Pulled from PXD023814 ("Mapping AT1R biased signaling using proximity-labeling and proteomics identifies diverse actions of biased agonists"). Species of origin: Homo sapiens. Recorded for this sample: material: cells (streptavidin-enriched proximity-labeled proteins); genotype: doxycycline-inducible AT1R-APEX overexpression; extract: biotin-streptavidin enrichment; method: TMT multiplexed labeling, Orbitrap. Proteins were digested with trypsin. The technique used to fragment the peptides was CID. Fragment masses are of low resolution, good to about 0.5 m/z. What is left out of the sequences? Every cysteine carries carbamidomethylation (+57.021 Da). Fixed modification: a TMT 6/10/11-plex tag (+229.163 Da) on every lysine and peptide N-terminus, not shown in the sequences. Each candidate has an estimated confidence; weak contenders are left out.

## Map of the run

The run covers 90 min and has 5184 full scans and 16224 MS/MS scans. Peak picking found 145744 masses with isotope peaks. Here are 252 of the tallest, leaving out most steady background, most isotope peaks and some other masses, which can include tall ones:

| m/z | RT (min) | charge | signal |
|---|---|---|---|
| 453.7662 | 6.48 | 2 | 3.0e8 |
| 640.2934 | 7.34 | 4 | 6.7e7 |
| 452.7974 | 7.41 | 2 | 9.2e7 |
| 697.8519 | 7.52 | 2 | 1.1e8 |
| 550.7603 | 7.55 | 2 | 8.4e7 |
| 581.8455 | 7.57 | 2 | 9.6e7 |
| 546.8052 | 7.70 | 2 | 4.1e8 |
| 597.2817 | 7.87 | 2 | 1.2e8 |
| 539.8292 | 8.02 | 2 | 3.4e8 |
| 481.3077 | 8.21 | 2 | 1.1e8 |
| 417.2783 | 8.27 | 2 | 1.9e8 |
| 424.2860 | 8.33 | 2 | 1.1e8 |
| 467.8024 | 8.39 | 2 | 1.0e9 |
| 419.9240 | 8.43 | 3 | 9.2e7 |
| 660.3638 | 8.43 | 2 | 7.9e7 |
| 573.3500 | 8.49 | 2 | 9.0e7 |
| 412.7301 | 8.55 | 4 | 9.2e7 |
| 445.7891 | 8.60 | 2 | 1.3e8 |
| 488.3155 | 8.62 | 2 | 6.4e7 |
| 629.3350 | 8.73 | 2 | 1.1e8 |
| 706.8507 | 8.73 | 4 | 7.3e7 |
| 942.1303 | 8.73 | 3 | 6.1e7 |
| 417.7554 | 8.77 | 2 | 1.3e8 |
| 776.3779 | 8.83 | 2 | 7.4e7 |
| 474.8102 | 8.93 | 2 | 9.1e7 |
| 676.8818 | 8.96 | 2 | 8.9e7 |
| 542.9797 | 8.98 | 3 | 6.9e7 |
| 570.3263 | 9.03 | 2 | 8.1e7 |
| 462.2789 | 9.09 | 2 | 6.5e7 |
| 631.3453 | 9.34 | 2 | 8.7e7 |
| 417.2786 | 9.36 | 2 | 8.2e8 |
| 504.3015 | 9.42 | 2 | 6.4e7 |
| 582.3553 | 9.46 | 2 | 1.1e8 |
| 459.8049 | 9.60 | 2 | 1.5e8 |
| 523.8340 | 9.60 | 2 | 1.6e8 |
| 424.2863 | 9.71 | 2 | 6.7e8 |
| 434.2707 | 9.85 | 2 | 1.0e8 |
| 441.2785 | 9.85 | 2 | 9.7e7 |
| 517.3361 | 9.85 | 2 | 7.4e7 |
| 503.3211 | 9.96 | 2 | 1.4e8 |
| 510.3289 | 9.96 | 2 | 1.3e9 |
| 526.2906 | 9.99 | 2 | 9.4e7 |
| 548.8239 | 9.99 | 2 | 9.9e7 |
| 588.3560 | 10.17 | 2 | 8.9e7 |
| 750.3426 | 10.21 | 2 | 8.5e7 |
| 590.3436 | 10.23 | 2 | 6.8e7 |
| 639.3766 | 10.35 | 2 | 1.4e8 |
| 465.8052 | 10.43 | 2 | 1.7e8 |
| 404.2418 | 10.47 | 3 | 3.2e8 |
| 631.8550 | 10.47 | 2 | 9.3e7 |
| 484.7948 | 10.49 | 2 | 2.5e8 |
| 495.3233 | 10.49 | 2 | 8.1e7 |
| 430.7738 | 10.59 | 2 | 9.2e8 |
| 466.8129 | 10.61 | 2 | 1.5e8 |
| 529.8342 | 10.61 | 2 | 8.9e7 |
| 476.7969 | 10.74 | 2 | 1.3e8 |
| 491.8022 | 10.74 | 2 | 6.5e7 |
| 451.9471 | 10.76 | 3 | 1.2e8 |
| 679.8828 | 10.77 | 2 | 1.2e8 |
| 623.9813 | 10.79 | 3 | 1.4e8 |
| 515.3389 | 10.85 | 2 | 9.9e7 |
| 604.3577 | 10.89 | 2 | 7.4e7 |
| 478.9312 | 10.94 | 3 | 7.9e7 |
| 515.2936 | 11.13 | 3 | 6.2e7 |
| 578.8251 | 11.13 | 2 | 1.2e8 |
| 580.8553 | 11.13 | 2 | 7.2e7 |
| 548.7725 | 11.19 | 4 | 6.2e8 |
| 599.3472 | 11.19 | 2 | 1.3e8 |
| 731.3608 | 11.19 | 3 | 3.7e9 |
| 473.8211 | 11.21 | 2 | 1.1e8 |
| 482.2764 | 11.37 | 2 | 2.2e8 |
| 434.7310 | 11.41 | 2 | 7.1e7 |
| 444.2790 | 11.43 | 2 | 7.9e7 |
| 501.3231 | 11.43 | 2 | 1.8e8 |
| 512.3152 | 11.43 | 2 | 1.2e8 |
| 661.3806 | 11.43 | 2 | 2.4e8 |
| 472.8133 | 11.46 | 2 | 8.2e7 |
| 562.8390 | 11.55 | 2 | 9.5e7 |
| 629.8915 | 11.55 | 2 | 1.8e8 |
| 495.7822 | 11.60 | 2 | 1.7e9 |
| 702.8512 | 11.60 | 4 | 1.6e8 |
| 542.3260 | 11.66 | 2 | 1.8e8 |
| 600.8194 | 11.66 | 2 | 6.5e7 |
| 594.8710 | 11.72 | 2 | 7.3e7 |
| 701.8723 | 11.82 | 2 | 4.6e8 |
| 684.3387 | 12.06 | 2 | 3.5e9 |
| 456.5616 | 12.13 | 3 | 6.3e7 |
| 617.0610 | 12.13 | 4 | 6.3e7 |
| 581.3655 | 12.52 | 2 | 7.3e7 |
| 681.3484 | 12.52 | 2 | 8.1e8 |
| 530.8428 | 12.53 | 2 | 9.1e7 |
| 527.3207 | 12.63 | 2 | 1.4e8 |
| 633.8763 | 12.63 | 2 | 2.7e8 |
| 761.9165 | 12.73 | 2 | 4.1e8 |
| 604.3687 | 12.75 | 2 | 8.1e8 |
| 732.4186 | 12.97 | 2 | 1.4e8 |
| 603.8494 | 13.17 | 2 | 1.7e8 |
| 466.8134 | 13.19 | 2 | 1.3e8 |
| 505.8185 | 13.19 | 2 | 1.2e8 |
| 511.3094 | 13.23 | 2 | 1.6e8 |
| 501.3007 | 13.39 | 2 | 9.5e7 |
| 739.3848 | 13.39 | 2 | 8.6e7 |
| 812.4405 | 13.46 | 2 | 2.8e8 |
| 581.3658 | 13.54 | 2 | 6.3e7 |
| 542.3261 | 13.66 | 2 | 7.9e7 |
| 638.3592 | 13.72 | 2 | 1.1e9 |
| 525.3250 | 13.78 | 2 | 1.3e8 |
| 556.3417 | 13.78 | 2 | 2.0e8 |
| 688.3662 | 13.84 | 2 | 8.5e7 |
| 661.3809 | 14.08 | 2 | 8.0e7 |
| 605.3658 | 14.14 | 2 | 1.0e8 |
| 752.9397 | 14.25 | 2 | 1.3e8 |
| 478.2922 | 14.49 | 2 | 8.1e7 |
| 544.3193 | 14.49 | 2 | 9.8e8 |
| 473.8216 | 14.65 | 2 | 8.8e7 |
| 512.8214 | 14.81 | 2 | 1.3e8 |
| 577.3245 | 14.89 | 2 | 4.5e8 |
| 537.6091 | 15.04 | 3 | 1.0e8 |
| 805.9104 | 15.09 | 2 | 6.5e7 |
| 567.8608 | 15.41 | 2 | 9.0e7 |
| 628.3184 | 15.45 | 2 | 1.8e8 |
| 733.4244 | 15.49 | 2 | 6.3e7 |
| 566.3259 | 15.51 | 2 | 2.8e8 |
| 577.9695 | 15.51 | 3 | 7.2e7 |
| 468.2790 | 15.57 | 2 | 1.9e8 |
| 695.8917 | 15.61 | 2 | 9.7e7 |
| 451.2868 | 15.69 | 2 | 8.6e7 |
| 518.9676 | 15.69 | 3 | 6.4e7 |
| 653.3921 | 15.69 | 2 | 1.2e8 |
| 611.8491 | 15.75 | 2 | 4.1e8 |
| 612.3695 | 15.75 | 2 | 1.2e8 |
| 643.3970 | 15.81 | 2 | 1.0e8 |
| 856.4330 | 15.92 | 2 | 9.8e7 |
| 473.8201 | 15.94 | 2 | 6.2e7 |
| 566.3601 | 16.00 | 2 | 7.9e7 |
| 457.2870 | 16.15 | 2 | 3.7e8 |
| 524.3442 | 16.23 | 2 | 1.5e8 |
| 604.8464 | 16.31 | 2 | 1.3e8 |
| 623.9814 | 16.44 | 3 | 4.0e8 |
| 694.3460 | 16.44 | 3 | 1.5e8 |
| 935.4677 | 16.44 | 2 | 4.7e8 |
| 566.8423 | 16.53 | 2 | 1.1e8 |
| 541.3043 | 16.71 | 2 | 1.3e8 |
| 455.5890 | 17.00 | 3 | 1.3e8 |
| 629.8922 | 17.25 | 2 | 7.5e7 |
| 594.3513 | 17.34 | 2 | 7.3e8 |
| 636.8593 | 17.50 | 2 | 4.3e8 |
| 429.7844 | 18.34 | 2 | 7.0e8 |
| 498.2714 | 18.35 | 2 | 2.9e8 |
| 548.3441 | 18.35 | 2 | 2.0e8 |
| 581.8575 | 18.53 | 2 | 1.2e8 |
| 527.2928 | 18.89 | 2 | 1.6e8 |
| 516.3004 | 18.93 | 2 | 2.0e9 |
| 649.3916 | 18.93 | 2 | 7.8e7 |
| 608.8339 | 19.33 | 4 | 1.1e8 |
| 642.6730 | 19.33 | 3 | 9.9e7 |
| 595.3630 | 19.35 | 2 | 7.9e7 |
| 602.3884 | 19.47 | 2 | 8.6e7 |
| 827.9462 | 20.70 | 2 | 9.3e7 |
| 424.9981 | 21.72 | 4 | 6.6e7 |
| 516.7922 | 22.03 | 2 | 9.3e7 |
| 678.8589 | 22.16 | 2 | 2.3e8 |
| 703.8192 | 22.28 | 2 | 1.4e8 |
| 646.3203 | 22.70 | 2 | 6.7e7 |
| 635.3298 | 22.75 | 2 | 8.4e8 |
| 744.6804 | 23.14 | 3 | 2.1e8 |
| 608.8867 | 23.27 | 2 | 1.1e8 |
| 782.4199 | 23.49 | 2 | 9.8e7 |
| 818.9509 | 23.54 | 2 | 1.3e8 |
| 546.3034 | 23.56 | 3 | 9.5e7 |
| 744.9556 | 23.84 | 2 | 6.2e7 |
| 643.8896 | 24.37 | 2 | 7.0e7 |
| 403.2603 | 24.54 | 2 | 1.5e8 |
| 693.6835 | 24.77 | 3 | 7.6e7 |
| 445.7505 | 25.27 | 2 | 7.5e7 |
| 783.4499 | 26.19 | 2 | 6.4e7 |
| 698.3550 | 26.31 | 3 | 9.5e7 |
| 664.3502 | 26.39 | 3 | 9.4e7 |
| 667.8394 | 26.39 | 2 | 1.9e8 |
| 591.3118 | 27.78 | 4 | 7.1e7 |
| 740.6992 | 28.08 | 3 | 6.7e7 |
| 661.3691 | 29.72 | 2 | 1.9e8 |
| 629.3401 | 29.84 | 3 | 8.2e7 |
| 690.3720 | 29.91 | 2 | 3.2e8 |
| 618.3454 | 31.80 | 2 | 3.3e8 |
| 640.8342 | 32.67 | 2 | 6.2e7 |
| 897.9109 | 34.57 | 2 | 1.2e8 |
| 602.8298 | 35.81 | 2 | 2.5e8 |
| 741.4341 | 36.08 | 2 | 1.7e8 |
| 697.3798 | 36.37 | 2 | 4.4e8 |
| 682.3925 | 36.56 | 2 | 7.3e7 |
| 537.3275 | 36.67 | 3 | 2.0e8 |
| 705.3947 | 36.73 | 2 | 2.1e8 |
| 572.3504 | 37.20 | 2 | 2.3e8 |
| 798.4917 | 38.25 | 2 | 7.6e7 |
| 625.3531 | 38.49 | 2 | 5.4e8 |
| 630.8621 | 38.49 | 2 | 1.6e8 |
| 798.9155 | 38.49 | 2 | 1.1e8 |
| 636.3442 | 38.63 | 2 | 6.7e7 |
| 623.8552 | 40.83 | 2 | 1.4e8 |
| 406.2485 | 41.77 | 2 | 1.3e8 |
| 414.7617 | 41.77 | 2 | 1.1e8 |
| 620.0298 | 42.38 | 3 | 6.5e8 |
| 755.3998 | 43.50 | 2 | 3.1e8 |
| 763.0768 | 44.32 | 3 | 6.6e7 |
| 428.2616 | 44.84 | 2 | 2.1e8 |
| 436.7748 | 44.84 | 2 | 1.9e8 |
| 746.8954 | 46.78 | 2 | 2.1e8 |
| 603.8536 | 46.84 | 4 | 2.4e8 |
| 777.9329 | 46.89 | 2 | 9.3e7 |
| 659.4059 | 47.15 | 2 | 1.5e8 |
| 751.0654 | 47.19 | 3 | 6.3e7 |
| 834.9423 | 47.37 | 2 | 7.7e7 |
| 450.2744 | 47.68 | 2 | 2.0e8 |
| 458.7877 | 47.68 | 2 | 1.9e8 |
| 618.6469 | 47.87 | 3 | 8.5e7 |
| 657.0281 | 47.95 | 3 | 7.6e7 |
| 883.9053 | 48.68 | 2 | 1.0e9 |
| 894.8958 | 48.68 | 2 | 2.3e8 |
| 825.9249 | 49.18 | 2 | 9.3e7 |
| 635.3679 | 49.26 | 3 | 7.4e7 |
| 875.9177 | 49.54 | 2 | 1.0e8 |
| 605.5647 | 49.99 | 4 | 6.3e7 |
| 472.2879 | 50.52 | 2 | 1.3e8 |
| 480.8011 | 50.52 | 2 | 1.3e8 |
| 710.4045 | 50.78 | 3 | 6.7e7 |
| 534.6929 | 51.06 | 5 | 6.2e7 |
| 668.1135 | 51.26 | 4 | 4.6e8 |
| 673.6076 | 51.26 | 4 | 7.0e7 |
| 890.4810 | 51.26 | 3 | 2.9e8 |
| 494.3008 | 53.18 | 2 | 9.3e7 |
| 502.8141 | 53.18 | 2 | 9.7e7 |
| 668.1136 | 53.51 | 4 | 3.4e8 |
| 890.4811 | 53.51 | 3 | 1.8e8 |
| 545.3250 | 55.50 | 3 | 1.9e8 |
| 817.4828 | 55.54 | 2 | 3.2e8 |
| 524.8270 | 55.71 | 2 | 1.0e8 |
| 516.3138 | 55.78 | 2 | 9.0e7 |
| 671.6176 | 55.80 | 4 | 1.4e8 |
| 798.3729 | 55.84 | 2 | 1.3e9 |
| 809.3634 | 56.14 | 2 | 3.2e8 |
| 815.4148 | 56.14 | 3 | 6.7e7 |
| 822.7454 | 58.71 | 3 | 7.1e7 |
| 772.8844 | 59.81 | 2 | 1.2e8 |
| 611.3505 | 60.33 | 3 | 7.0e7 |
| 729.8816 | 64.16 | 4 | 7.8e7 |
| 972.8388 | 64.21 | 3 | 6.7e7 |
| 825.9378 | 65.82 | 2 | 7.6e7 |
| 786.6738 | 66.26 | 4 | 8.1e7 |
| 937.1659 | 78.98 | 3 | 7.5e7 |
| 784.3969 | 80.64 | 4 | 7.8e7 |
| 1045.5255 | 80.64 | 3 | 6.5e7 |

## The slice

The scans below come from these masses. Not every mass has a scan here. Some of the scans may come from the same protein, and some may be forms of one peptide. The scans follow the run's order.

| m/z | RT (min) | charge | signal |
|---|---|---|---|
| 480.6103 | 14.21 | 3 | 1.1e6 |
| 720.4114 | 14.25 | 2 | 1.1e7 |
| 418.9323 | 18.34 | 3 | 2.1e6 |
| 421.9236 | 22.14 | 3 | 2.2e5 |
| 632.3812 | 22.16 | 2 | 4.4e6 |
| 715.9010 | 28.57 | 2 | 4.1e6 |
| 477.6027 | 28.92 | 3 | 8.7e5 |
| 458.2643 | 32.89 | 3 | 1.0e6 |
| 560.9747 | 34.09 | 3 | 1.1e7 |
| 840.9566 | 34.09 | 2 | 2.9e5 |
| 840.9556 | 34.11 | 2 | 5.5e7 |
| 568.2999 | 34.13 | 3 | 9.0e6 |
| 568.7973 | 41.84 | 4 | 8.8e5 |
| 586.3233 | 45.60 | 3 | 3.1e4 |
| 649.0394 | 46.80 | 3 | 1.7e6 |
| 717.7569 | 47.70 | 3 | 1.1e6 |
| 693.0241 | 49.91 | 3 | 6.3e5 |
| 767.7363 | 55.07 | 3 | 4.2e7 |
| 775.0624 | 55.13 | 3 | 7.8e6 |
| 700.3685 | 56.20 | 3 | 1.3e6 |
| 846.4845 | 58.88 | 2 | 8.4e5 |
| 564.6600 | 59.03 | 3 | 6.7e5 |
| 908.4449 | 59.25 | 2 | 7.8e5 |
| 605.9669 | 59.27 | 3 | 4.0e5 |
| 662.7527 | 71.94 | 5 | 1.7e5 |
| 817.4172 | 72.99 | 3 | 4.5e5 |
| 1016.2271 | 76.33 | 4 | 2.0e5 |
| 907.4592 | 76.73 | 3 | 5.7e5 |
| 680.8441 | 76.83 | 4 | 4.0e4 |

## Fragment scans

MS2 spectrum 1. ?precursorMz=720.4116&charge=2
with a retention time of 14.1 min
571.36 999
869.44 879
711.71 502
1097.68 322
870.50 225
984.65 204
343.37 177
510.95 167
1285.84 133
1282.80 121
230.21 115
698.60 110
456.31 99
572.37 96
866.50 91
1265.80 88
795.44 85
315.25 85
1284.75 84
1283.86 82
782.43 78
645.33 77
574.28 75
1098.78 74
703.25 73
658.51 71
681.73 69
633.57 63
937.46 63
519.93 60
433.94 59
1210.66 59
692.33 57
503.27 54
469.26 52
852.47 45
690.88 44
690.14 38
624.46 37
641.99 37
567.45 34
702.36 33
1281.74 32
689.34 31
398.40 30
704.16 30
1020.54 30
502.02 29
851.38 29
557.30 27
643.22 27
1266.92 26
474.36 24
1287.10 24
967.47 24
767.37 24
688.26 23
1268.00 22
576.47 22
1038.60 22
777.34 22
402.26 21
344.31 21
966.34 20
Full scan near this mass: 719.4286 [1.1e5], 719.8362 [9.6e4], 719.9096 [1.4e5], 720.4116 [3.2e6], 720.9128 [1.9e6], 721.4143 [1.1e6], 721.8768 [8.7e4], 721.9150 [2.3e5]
Peak identities:
315.25  a1
343.37  b1
402.26  y3
456.31  b2
503.27  y4
510.95  b8-H2O 2+
557.30  y5-NH3
571.36  b3
572.37  b3 iso1
574.28  y5
645.33  y6
658.51  b4
711.71  parent-H2O 2+
782.43  y7
795.44  b5
851.38  y8-H2O
852.47  y8-NH3
866.50  b6
869.44  y8
870.50  y8 iso1
937.46  b7
967.47  y9-NH3
984.65  y9
1020.54  b8-H2O
1038.60  b8
1097.68  y10
1098.78  y10 iso1
1265.80  b10
1266.92  b10 iso1
Best match: ILDSHAATLNR (prob. 0.99)
Protein: Acetyl-CoA carboxylase 1 (ACACA, Q13085)

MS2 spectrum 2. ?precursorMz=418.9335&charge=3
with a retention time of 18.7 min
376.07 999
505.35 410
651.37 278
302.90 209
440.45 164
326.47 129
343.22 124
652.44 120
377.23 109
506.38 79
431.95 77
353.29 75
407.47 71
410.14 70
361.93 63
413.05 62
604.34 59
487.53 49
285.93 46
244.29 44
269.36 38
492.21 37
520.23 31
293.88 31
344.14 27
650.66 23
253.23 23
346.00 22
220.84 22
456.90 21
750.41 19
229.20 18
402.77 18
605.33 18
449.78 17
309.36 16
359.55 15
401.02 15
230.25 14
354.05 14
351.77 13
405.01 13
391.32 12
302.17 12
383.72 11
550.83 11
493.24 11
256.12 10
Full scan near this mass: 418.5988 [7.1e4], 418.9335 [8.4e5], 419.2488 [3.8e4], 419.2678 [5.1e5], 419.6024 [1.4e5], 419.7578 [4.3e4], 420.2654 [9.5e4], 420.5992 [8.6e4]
Peak identities:
253.23  y2 2+
302.90  y3 2+
326.47  b4 2+
343.22  b1
376.07  b5 2+ or y1
440.45  b6 2+
456.90  y6 2+
505.35  y2
506.38  y2 iso1
604.34  y3
605.33  y3 iso1
651.37  b4
652.44  b4 iso1
750.41  b5
Best match: IPPNVEK (prob. 0.99)
Protein: Acetyl-CoA carboxylase 1 (ACACA, Q13085)

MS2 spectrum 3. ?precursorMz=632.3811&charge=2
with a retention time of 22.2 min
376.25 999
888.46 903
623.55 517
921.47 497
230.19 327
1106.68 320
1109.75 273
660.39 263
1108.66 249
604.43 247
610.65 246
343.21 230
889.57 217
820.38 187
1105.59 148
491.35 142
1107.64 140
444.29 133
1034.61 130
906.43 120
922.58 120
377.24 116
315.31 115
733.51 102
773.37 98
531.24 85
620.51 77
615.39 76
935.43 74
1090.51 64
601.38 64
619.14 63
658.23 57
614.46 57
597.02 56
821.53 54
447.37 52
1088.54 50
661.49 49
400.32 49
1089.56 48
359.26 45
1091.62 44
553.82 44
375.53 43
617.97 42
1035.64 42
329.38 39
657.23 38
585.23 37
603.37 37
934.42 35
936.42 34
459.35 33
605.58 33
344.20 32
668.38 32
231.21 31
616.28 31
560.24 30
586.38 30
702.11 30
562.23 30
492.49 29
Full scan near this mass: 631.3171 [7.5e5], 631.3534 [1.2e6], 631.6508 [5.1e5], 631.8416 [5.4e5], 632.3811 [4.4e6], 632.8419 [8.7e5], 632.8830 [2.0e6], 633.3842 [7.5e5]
Peak identities:
315.31  a1
343.21  b1
359.26  y1-NH3
376.25  y1
377.24  y1 iso1
444.29  b2
491.35  y2
492.49  y2 iso1
531.24  b3
604.43  y3
605.58  y3 iso1
623.55  parent-H2O 2+
660.39  b4
661.49  b4 iso1
733.51  y4
773.37  b5
820.38  y5
821.53  y5 iso1
888.46  b6
889.57  b6 iso1
921.47  y6
922.58  y6 iso1
Best match: LTSELDK (prob. 0.99)
Protein: Serine/threonine-protein kinase MRCK alpha (CDC42BPA, Q5VT25)

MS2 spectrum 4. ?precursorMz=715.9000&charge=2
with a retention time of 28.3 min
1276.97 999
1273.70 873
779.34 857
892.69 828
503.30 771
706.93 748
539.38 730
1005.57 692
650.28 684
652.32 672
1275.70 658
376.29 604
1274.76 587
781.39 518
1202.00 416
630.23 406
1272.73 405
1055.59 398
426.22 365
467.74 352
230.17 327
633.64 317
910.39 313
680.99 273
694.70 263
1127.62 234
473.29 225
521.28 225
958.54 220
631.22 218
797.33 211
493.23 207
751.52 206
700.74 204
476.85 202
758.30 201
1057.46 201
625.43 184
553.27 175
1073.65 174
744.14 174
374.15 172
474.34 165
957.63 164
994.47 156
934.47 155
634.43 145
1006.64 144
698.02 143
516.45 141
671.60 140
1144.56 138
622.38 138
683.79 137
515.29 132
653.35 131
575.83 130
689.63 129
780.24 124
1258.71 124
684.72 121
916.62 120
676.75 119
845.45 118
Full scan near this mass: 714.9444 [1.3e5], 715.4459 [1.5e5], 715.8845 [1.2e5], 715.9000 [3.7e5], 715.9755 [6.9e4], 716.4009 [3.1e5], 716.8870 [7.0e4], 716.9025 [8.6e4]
Peak identities:
374.15  b2
376.29  y1
493.23  a3
503.30  b3-H2O
521.28  b3
539.38  y2
650.28  b4
652.32  y3
653.35  y3 iso1
706.93  parent-H2O 2+
779.34  b5
780.24  b5 iso1
781.39  y4
910.39  y5
1055.59  b7
1057.46  y6
1127.62  y7-NH3
1144.56  y7
Best match: GSFEEIYK (prob. 0.99)
Protein: Ras-related protein R-Ras2 (RRAS2, P62070)

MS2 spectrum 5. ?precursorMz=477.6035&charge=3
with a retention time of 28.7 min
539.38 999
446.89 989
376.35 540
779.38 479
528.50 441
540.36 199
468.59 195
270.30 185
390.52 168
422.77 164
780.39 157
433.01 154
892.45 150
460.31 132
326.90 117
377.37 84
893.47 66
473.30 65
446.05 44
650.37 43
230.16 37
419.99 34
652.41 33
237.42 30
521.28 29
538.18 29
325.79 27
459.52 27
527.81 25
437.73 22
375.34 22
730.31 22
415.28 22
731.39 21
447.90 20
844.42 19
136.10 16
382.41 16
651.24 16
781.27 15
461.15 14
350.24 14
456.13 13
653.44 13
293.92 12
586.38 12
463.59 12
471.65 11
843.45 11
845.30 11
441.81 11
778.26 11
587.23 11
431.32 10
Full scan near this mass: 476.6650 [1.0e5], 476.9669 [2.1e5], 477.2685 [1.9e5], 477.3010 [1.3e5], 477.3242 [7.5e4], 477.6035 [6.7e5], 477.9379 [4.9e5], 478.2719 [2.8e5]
The same neutral mass as scan 4, in a different charge state and at about the same time. Recurring here: that scan's b3, b4, b5, y1, y2 and y3.
Peak identities:
270.30  y2 2+
325.79  b4 2+
326.90  y3 2+
376.35  y1
377.37  y1 iso1
390.52  b5 2+
437.73  b6-H2O 2+
446.89  b6 2+
521.28  b3
528.50  b7 2+
539.38  y2
540.36  y2 iso1
650.37  b4
651.24  b4 iso1
652.41  y3
653.44  y3 iso1
779.38  b5
780.39  b5 iso1
892.45  b6
Best match: GSFEEIYK (prob. 0.95)
Protein: Ras-related protein R-Ras2 (RRAS2, P62070)

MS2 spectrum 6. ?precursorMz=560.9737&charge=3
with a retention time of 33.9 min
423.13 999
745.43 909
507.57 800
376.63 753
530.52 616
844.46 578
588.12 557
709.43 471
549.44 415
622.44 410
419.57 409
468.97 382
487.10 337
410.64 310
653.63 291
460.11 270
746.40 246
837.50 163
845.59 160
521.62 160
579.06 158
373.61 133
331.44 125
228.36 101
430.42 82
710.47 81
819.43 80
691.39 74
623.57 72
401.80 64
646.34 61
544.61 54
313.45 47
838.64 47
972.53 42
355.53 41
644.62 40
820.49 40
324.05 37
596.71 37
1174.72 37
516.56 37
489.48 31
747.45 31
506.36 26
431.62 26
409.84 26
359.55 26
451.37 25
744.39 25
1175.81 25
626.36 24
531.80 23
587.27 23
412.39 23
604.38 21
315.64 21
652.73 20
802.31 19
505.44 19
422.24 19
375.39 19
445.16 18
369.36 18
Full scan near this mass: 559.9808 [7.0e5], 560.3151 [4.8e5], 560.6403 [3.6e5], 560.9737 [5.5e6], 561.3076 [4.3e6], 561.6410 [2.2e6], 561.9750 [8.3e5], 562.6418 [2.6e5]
Peak identities:
373.61  b5 2+
376.63  y1
419.57  y5 2+
423.13  b6 2+
460.11  y6-H2O 2+
468.97  y6 2+
487.10  b7 2+
489.48  y2-H2O
507.57  y2
521.62  b8-H2O 2+
530.52  b8 2+
549.44  b3
579.06  b9-H2O 2+
588.12  b9 2+
604.38  y3-H2O
622.44  y3
623.57  y3 iso1
646.34  b4
653.63  b10 2+
691.39  y4-H2O
709.43  y4
710.47  y4 iso1
745.43  b5
746.40  b5 iso1
837.50  y5
838.64  y5 iso1
844.46  b6
845.59  b6 iso1
972.53  b7
1174.72  b9
1175.81  b9 iso1
Best match: FGDPVVQSDMK (prob. 0.99)
Protein: Heat shock 70 kDa protein 1A (HSPA1A, P0DMV8)

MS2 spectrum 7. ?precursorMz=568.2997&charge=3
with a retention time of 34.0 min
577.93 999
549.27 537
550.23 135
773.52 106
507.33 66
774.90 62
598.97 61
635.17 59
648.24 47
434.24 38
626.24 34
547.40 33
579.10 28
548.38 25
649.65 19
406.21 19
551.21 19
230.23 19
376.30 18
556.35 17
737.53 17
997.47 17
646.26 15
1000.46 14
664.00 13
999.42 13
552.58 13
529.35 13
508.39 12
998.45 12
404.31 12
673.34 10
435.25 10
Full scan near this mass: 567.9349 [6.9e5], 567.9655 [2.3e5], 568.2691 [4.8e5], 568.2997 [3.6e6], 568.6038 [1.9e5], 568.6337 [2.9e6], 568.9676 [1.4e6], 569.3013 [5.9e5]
Relative to scan 6, this peptide measures about 21.98 Da heavier. The peaks in common include that scan's b3 and y2. Shifted by that mass, divided by the ion's charge: that scan's b9 2+ to 598.97.
Peak identities:
434.24  b2
435.25  b2 iso1
507.33  y2
508.39  y2 iso1
549.27  b3
550.23  b3 iso1
577.93  y8 2+
598.97  b9 2+
635.17  y9 2+
Best match: FGDPVVQSDMK plus a sodium ion in place of a proton (+21.982 Da), site not determined (prob. 0.90)
Protein: Heat shock 70 kDa protein 1A (HSPA1A, P0DMV8)

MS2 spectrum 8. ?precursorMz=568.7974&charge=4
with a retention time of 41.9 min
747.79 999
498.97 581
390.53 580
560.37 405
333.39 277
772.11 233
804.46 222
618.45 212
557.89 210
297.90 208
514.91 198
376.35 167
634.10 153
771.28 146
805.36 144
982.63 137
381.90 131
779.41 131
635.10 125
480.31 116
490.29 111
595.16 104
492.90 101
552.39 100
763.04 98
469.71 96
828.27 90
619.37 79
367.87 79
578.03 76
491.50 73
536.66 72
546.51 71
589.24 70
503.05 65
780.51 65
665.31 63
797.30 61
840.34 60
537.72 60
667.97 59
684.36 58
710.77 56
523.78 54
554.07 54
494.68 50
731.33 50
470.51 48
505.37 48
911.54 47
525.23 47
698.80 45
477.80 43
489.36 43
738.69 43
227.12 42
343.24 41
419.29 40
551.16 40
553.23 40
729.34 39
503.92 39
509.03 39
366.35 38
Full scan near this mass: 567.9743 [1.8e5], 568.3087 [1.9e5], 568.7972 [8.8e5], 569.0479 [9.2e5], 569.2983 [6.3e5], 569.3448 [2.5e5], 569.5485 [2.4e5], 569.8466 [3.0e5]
Peak identities: no assignments
Best match: unknown

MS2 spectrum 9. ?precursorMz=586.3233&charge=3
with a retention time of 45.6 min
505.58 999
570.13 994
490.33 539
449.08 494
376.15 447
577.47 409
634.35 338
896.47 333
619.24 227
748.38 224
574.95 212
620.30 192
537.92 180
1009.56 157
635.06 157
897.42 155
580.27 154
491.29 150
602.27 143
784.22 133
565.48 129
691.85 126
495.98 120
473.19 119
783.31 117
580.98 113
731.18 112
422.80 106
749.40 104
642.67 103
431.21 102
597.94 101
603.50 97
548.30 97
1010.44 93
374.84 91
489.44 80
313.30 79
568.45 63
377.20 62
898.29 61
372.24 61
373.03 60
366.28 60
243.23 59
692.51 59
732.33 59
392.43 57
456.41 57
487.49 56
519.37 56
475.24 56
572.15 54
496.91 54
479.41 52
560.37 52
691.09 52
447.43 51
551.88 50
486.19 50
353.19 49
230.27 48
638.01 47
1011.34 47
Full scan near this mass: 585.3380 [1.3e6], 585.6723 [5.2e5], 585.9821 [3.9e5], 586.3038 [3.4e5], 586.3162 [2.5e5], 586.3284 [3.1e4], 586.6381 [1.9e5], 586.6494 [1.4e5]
Peak identities:
374.84  y4 2+
376.15  y1
377.20  y1 iso1
431.21  y5 2+
449.08  b6 2+
490.33  y2
505.58  b7 2+
519.37  b3
570.13  b8 2+
580.27  parent-H2O 3+
602.27  b4-H2O or y3-NH3
619.24  y3
634.35  b9 2+
748.38  y4
749.40  y4 iso1
783.31  b5
896.47  b6
897.42  b6 iso1
1009.56  b7
1010.44  b7 iso1
Best match: SMATYLLEENK (prob. 0.99)
Protein: Dedicator of cytokinesis protein 11 (DOCK11, Q5JSL3)

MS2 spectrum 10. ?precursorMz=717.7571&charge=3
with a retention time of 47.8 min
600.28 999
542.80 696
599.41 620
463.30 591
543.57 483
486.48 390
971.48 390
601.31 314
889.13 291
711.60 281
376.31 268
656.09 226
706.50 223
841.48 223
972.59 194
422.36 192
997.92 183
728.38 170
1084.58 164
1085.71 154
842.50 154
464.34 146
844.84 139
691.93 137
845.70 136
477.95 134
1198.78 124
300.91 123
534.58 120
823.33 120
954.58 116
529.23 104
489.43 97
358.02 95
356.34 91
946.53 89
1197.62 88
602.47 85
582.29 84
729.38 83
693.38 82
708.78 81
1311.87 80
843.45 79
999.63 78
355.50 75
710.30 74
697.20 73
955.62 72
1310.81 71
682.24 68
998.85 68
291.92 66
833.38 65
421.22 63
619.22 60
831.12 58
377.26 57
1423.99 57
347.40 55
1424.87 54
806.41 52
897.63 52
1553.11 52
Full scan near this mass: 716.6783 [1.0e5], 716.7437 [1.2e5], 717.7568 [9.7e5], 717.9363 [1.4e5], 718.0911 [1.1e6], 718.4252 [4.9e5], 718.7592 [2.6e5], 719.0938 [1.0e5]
Peak identities:
300.91  y3 2+
376.31  y1
377.26  y1 iso1
421.22  y5 2+
422.36  b5 2+
463.30  y2
464.34  y2 iso1
477.95  y6 2+
486.48  b6 2+ or b2
534.58  y7 2+
542.80  b7 2+
582.29  b3-NH3 or y3-H2O
599.41  b3 or b8 2+
600.28  y3
601.31  y3 iso1
656.09  b9 2+
728.38  y4
729.38  y4 iso1
833.38  y12 2+
841.48  y5
842.50  y5 iso1
843.45  b5
844.84  b12 2+
897.63  y13 2+
954.58  y6
955.62  y6 iso1
971.48  b6
972.59  b6 iso1
1084.58  b7
1197.62  b8
1310.81  b9
1423.99  b10
1424.87  b10 iso1
Best match: QQLDEQILLLQHSK (prob. 0.99)
Protein: PALM2-AKAP2 fusion protein (PALM2AKAP2, Q9Y2D5)

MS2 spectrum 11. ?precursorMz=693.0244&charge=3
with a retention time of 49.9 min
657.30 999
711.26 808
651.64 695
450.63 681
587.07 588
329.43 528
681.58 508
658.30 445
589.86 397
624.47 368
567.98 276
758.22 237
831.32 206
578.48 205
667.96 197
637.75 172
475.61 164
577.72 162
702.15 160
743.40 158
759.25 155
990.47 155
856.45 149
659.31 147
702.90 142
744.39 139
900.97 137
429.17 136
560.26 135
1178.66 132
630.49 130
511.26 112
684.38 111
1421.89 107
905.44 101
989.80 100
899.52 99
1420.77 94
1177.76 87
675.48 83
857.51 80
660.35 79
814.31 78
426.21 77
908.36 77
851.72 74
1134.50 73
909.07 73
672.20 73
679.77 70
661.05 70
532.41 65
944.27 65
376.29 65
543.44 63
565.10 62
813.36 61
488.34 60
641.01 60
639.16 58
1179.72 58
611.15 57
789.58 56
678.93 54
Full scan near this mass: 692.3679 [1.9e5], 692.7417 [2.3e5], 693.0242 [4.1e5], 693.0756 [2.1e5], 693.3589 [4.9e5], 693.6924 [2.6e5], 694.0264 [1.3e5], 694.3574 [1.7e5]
Peak identities:
329.43  y5 2+ or b1
543.44  b8 2+
560.26  y4
577.72  b9-H2O 2+
587.07  b9 2+
611.15  y10 2+
639.16  y5-H2O
651.64  b10-H2O 2+
657.30  y5
658.30  y5 iso1
667.96  y11 2+
711.26  b11 2+
743.40  b5
758.22  y6
831.32  y14 2+
856.45  b6
857.51  b6 iso1
905.44  y7
1420.77  b11
Best match: VSDVLLDNSFTPPCQR (prob. 0.99)
Protein: Acetyl-CoA carboxylase 1 (ACACA, Q13085)

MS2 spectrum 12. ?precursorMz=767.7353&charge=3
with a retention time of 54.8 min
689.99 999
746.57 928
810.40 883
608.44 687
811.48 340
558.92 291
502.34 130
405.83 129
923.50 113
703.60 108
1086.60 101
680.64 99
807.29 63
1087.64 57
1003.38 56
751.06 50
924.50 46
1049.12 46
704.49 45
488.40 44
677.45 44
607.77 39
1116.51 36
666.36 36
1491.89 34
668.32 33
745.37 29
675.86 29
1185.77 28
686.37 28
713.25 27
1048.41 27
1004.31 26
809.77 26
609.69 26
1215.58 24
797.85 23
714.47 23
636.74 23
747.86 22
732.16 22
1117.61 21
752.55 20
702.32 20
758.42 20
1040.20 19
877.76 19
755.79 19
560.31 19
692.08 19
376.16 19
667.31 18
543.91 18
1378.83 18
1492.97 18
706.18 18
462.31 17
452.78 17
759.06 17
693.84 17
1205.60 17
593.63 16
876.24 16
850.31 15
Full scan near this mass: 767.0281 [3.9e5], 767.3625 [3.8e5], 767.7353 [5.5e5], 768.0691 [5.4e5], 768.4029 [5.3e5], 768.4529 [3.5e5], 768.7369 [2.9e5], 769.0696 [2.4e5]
Peak identities:
405.83  y7 2+
488.40  y4
502.34  b6 2+
558.92  b7 2+
608.44  b8 2+
680.64  b9-H2O 2+
689.99  b9 2+
713.25  y6
746.57  b10 2+
747.86  y13 2+
807.29  b4
810.40  y7
811.48  y7 iso1
923.50  y8
924.50  y8 iso1
1003.38  b6
1004.31  b6 iso1
1086.60  y9
1087.64  y9 iso1
1116.51  b7
1117.61  b7 iso1
1185.77  y10
1215.58  b8
Best match: ECCQPVLVYIPPQAELR (prob. 0.99)
Protein: Acetyl-CoA carboxylase 1 (ACACA, Q13085)

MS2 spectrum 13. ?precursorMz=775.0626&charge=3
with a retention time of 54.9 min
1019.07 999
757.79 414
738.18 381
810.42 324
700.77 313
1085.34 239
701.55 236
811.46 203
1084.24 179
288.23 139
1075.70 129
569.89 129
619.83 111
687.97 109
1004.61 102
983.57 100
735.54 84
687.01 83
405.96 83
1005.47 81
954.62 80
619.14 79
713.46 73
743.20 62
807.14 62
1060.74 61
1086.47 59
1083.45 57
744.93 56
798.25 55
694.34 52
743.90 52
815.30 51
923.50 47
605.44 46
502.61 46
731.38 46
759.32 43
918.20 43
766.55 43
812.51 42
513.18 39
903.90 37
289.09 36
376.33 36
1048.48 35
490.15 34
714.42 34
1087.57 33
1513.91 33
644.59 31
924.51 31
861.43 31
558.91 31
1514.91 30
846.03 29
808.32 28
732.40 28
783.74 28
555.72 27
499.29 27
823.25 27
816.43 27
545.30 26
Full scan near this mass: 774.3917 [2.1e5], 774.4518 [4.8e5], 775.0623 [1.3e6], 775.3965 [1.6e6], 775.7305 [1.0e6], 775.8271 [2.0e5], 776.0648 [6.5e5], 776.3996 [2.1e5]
Peak identities: no assignments
Best match: not identified

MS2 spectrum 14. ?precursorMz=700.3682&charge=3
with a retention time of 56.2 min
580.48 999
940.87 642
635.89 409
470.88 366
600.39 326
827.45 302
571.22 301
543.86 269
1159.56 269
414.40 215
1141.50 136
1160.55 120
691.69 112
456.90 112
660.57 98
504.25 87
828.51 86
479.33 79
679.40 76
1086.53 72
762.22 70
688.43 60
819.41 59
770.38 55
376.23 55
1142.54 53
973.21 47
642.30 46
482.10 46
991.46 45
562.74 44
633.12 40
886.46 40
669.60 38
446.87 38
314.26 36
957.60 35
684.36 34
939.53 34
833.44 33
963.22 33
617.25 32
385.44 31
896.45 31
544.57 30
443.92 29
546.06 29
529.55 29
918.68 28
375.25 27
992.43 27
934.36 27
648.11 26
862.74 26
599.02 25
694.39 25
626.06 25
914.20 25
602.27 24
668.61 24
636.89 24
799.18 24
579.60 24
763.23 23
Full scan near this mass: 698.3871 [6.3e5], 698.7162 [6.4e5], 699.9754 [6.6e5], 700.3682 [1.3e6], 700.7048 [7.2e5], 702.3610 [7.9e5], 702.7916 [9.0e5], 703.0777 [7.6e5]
Peak identities:
375.25  y3
414.40  b5 2+
470.88  b6 2+
504.25  y4
571.22  y11-H2O 2+
580.48  y11 2+
633.12  y5
642.30  b3
660.57  b11-H2O 2+
762.22  y6
763.23  y6 iso1
770.38  b4
827.45  b5
828.51  b5 iso1
934.36  y8
991.46  y9
992.43  y9 iso1
1141.50  y11-H2O
1142.54  y11-H2O iso1
1159.56  y11
1160.55  y11 iso1
Best match: WLLQGIPAGTAEEEEAR (prob. 0.99)
Protein: PALM2-AKAP2 fusion protein (PALM2AKAP2, Q9Y2D5)

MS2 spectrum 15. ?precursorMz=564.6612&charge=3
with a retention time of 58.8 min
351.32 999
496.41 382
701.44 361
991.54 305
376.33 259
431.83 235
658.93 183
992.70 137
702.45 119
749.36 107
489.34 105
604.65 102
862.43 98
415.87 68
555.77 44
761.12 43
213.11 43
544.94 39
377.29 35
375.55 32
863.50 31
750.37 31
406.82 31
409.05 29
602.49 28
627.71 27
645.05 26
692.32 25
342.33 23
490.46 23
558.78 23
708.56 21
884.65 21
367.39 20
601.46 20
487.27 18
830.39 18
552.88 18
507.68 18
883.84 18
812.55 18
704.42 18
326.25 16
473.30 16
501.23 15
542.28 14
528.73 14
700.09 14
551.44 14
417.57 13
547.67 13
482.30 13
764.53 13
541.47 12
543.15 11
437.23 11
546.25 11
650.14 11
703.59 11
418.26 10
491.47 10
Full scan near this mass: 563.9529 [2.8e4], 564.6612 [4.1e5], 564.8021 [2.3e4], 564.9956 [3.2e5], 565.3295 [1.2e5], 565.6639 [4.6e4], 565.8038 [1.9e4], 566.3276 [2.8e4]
Peak identities:
351.32  y4 2+
376.33  y1
377.29  y1 iso1
406.82  y5-H2O 2+
415.87  y5 2+
431.83  b6 2+
489.34  y2
490.46  y2 iso1
496.41  b7 2+
558.78  parent-H2O 3+
602.49  b9 2+
658.93  b10 2+
692.32  b4
701.44  y4
702.45  y4 iso1
749.36  b5
750.37  b5 iso1
862.43  b6
863.50  b6 iso1
991.54  b7
992.70  b7 iso1
Best match: LDFSGIEPDIK (prob. 0.99)
Protein: Dedicator of cytokinesis protein 11 (DOCK11, Q5JSL3)

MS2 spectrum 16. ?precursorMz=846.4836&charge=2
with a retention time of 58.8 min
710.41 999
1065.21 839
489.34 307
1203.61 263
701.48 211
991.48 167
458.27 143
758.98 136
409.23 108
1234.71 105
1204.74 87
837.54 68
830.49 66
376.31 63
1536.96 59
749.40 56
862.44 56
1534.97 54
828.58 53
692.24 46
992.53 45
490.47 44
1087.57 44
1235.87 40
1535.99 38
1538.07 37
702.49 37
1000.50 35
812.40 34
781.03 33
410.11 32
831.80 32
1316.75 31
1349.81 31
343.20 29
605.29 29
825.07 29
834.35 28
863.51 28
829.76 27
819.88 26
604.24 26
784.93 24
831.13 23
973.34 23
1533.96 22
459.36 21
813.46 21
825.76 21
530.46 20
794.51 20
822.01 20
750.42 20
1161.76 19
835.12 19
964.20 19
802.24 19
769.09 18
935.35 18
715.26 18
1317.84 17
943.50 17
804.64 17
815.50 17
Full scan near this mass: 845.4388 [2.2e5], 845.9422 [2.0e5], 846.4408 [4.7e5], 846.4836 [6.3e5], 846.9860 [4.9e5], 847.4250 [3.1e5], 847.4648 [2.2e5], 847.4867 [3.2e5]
The same neutral mass as scan 15, at another charge and at about the same time. Recurring here: scan 15's b4, b5, b6, b7, y1, y2 and y4.
Peak identities:
343.20  b1
376.31  y1
458.27  b2
459.36  b2 iso1
489.34  y2
490.47  y2 iso1
604.24  y3
605.29  b3
692.24  b4
701.48  y4
702.49  y4 iso1
749.40  b5
750.42  b5 iso1
812.40  y5-H2O
830.49  y5
837.54  parent-H2O 2+
862.44  b6
863.51  b6 iso1
991.48  b7
992.53  b7 iso1
1000.50  y7
1087.57  y8
1203.61  b9
1204.74  b9 iso1
1234.71  y9
1235.87  y9 iso1
1316.75  b10
1317.84  b10 iso1
1349.81  y10
Best match: LDFSGIEPDIK (prob. 0.99)
Protein: Dedicator of cytokinesis protein 11 (DOCK11, Q5JSL3)

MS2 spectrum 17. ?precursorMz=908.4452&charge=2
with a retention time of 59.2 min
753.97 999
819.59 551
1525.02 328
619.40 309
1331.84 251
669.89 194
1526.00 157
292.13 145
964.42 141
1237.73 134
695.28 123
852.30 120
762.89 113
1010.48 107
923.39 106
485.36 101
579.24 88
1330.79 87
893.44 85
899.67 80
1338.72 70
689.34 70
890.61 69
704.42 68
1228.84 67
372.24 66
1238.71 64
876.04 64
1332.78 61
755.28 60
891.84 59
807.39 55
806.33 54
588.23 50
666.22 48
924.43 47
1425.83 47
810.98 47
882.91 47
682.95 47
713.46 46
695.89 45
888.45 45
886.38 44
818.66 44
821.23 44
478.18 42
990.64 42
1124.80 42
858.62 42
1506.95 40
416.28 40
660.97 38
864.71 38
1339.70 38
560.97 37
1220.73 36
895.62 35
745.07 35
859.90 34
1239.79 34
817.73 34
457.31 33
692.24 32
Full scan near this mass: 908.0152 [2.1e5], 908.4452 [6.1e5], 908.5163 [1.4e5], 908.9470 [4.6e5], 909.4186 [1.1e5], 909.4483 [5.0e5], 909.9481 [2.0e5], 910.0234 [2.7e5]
Peak identities:
292.13  y2
478.18  y4
579.24  y5
689.34  b4
692.24  y6
806.33  y7
852.30  b5
893.44  y8
923.39  b6
924.43  b6 iso1
964.42  y9
1010.48  b7
1237.73  b9
1338.72  b10
1339.70  b10 iso1
1425.83  b11
1525.02  b12
1526.00  b12 iso1
Best match: EMAQYASNITSVLC (prob. 0.99)
Protein: Acetyl-CoA carboxylase 1 (ACACA, Q13085)

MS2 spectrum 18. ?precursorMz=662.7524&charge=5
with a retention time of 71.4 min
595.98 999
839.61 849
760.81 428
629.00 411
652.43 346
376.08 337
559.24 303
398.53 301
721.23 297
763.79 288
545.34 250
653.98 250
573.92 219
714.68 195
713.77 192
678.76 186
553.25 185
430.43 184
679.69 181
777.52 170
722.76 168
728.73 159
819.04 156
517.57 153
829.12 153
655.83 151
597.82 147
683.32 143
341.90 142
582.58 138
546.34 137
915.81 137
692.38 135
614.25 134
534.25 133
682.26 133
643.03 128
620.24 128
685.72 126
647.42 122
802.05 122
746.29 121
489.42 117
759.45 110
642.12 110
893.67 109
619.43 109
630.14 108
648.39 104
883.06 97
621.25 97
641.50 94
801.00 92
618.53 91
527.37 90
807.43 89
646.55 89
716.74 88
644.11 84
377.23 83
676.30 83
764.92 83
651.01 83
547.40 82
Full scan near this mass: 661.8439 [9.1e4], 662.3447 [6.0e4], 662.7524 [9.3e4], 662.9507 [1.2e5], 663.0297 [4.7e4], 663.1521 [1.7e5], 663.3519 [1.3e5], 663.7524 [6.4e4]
Peak identities:
398.53  y7 2+
430.43  y4
545.34  y5
629.00  b13 3+ or y11 2+
652.43  b14 3+ or y17 3+
682.26  y6
713.77  y13 2+
760.81  b10 2+
829.12  b11 2+
Best match: EREEFLIPIYHQVAVQFADLHDTPGR (prob. 0.85)
Protein: Acetyl-CoA carboxylase 1 (ACACA, Q13085)

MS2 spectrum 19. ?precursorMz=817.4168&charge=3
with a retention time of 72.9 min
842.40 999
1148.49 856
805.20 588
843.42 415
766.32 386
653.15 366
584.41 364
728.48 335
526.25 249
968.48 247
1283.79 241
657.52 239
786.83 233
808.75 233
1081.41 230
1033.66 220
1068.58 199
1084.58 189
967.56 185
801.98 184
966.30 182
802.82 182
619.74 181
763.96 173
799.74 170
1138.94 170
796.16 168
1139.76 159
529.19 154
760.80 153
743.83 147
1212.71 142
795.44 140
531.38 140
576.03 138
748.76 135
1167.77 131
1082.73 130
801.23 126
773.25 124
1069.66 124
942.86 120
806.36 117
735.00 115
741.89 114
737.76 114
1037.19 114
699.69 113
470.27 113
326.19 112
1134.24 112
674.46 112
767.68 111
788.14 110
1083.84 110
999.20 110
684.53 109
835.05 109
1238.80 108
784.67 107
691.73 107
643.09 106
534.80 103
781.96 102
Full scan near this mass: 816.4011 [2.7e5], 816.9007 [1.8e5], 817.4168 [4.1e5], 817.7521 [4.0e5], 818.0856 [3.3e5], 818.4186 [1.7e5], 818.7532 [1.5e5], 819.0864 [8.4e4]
Peak identities:
529.19  b3
584.41  b9 2+
619.74  b10 2+
653.15  y5
657.52  b4
674.46  y18 3+
691.73  y12 2+
728.48  b5
766.32  y6
805.20  y14 2+
842.40  b6
843.42  b6 iso1
966.30  y8
1033.66  b17 2+
1068.58  b8
1069.66  b8 iso1
1081.41  y9
1148.49  b19 2+
1167.77  b9
1238.80  b10
Best match: SLVQANPEVAMDSIIHMTQH (prob. 0.99)
Protein: Acetyl-CoA carboxylase 1 (ACACA, Q13085)

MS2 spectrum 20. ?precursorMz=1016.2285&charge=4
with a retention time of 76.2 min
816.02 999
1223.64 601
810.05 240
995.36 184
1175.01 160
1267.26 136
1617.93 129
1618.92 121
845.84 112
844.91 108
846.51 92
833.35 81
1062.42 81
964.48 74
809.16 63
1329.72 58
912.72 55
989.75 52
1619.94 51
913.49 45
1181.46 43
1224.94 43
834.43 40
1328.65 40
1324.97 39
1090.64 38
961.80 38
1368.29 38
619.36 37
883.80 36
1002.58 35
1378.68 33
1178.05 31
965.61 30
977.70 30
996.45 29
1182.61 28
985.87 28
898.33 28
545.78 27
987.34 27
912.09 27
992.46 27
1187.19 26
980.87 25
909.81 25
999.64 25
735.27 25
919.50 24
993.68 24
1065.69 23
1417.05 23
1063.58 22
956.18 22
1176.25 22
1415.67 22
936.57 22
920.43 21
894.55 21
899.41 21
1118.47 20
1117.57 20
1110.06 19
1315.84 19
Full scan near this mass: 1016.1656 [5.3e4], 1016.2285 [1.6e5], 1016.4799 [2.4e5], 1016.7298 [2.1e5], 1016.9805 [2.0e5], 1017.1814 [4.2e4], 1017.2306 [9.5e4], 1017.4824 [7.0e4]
Peak identities:
735.27  y4
816.02  y20 3+
833.35  b5
834.43  b5 iso1
844.91  y21 3+
845.84  y13 2+
898.33  y5
964.48  b6
965.61  b6 iso1
1062.42  b17 2+ or y17 2+
1175.01  y19 2+
1328.65  b9
1415.67  b10
1617.93  b12
1618.92  b12 iso1
Best match: IFDEVMGCFSDSPPQSPTFPEAGHTSLYDEDK (prob. 0.90)
Protein: Acetyl-CoA carboxylase 1 (ACACA, Q13085)

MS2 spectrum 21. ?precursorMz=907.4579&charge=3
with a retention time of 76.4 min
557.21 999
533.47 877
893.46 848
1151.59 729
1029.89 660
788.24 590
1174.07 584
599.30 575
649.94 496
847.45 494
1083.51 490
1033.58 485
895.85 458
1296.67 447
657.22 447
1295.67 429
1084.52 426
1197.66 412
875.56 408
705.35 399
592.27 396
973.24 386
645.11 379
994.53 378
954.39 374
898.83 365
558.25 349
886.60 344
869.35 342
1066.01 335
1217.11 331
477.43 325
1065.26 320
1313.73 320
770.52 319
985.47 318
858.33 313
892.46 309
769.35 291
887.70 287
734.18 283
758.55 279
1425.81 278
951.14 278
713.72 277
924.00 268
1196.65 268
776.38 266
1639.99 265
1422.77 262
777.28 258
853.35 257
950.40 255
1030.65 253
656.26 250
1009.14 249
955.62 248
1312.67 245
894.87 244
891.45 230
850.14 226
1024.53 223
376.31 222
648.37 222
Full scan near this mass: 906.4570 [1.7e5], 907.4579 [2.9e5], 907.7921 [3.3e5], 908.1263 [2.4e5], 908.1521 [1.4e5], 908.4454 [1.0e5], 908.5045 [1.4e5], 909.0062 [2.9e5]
Peak identities:
557.21  y4
558.25  y4 iso1
599.30  y10 2+
656.26  y5
657.22  y11 2+
705.35  b10 2+
713.72  y12 2+
769.35  y6
853.35  b5
954.39  y8 or b6
1083.51  b7
1084.52  b7 iso1
1196.65  b8
1197.66  y10
1295.67  b9
1312.67  y11
1425.81  y12
Best match: DMLTYTELVLDDQGQLVHMNR (prob. 0.99)
Protein: Acetyl-CoA carboxylase 1 (ACACA, Q13085)

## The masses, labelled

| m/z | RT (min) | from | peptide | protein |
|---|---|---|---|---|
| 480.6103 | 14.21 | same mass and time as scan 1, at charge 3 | ILDSHAATLNR | ACACA |
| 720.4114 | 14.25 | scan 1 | ILDSHAATLNR | ACACA |
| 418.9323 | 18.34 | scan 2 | IPPNVEK | ACACA |
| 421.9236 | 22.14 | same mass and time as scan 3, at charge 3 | LTSELDK | CDC42BPA |
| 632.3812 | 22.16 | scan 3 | LTSELDK | CDC42BPA |
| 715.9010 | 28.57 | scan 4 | GSFEEIYK | RRAS2 |
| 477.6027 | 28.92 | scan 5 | GSFEEIYK | RRAS2 |
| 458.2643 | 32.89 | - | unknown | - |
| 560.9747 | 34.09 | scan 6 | FGDPVVQSDMK | HSPA1A |
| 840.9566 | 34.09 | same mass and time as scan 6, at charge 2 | FGDPVVQSDMK | HSPA1A |
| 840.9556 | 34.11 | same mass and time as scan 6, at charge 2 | FGDPVVQSDMK | HSPA1A |
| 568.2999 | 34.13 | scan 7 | FGDPVVQSDMK + a sodium ion in place of a proton (+21.982 Da) (site open) | HSPA1A |
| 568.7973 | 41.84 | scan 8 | unknown | - |
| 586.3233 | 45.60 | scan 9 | SMATYLLEENK | DOCK11 |
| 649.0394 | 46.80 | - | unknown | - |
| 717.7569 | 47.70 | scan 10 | QQLDEQILLLQHSK | PALM2AKAP2 |
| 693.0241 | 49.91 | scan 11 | VSDVLLDNSFTPPCQR | ACACA |
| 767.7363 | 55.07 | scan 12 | ECCQPVLVYIPPQAELR | ACACA |
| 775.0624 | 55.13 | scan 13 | unknown | - |
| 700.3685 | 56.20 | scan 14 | WLLQGIPAGTAEEEEAR | PALM2AKAP2 |
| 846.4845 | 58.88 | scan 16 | LDFSGIEPDIK | DOCK11 |
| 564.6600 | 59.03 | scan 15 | LDFSGIEPDIK | DOCK11 |
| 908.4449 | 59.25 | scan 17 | EMAQYASNITSVLC | ACACA |
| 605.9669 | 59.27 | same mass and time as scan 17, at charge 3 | EMAQYASNITSVLC | ACACA |
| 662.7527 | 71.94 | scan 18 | EREEFLIPIYHQVAVQFADLHDTPGR | ACACA |
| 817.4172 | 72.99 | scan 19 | SLVQANPEVAMDSIIHMTQH | ACACA |
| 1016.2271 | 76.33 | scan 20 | IFDEVMGCFSDSPPQSPTFPEAGHTSLYDEDK | ACACA |
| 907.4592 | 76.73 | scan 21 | DMLTYTELVLDDQGQLVHMNR | ACACA |
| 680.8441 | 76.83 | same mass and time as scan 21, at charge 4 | DMLTYTELVLDDQGQLVHMNR | ACACA |

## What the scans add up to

- Scans 1, 2, 11, 12, 17, 18, 19, 20 and 21: 9 peptides of Acetyl-CoA carboxylase 1 (ACACA, Q13085). These scans cover residues 910-916, 921-934, 944-954, 1217-1232, 1248-1279, 1630-1650, 2073-2089, 2170-2195 and 2306-2325 of its 2346 residues.
- Scans 9, 15 and 16: 2 peptides of Dedicator of cytokinesis protein 11 (DOCK11, Q5JSL3). These scans cover residues 347-357 and 971-981 of its 2073 residues.
- Scans 10 and 14: 2 peptides of PALM2-AKAP2 fusion protein (PALM2AKAP2, Q9Y2D5). These scans cover residues 29-42 and 50-66 of its 1103 residues.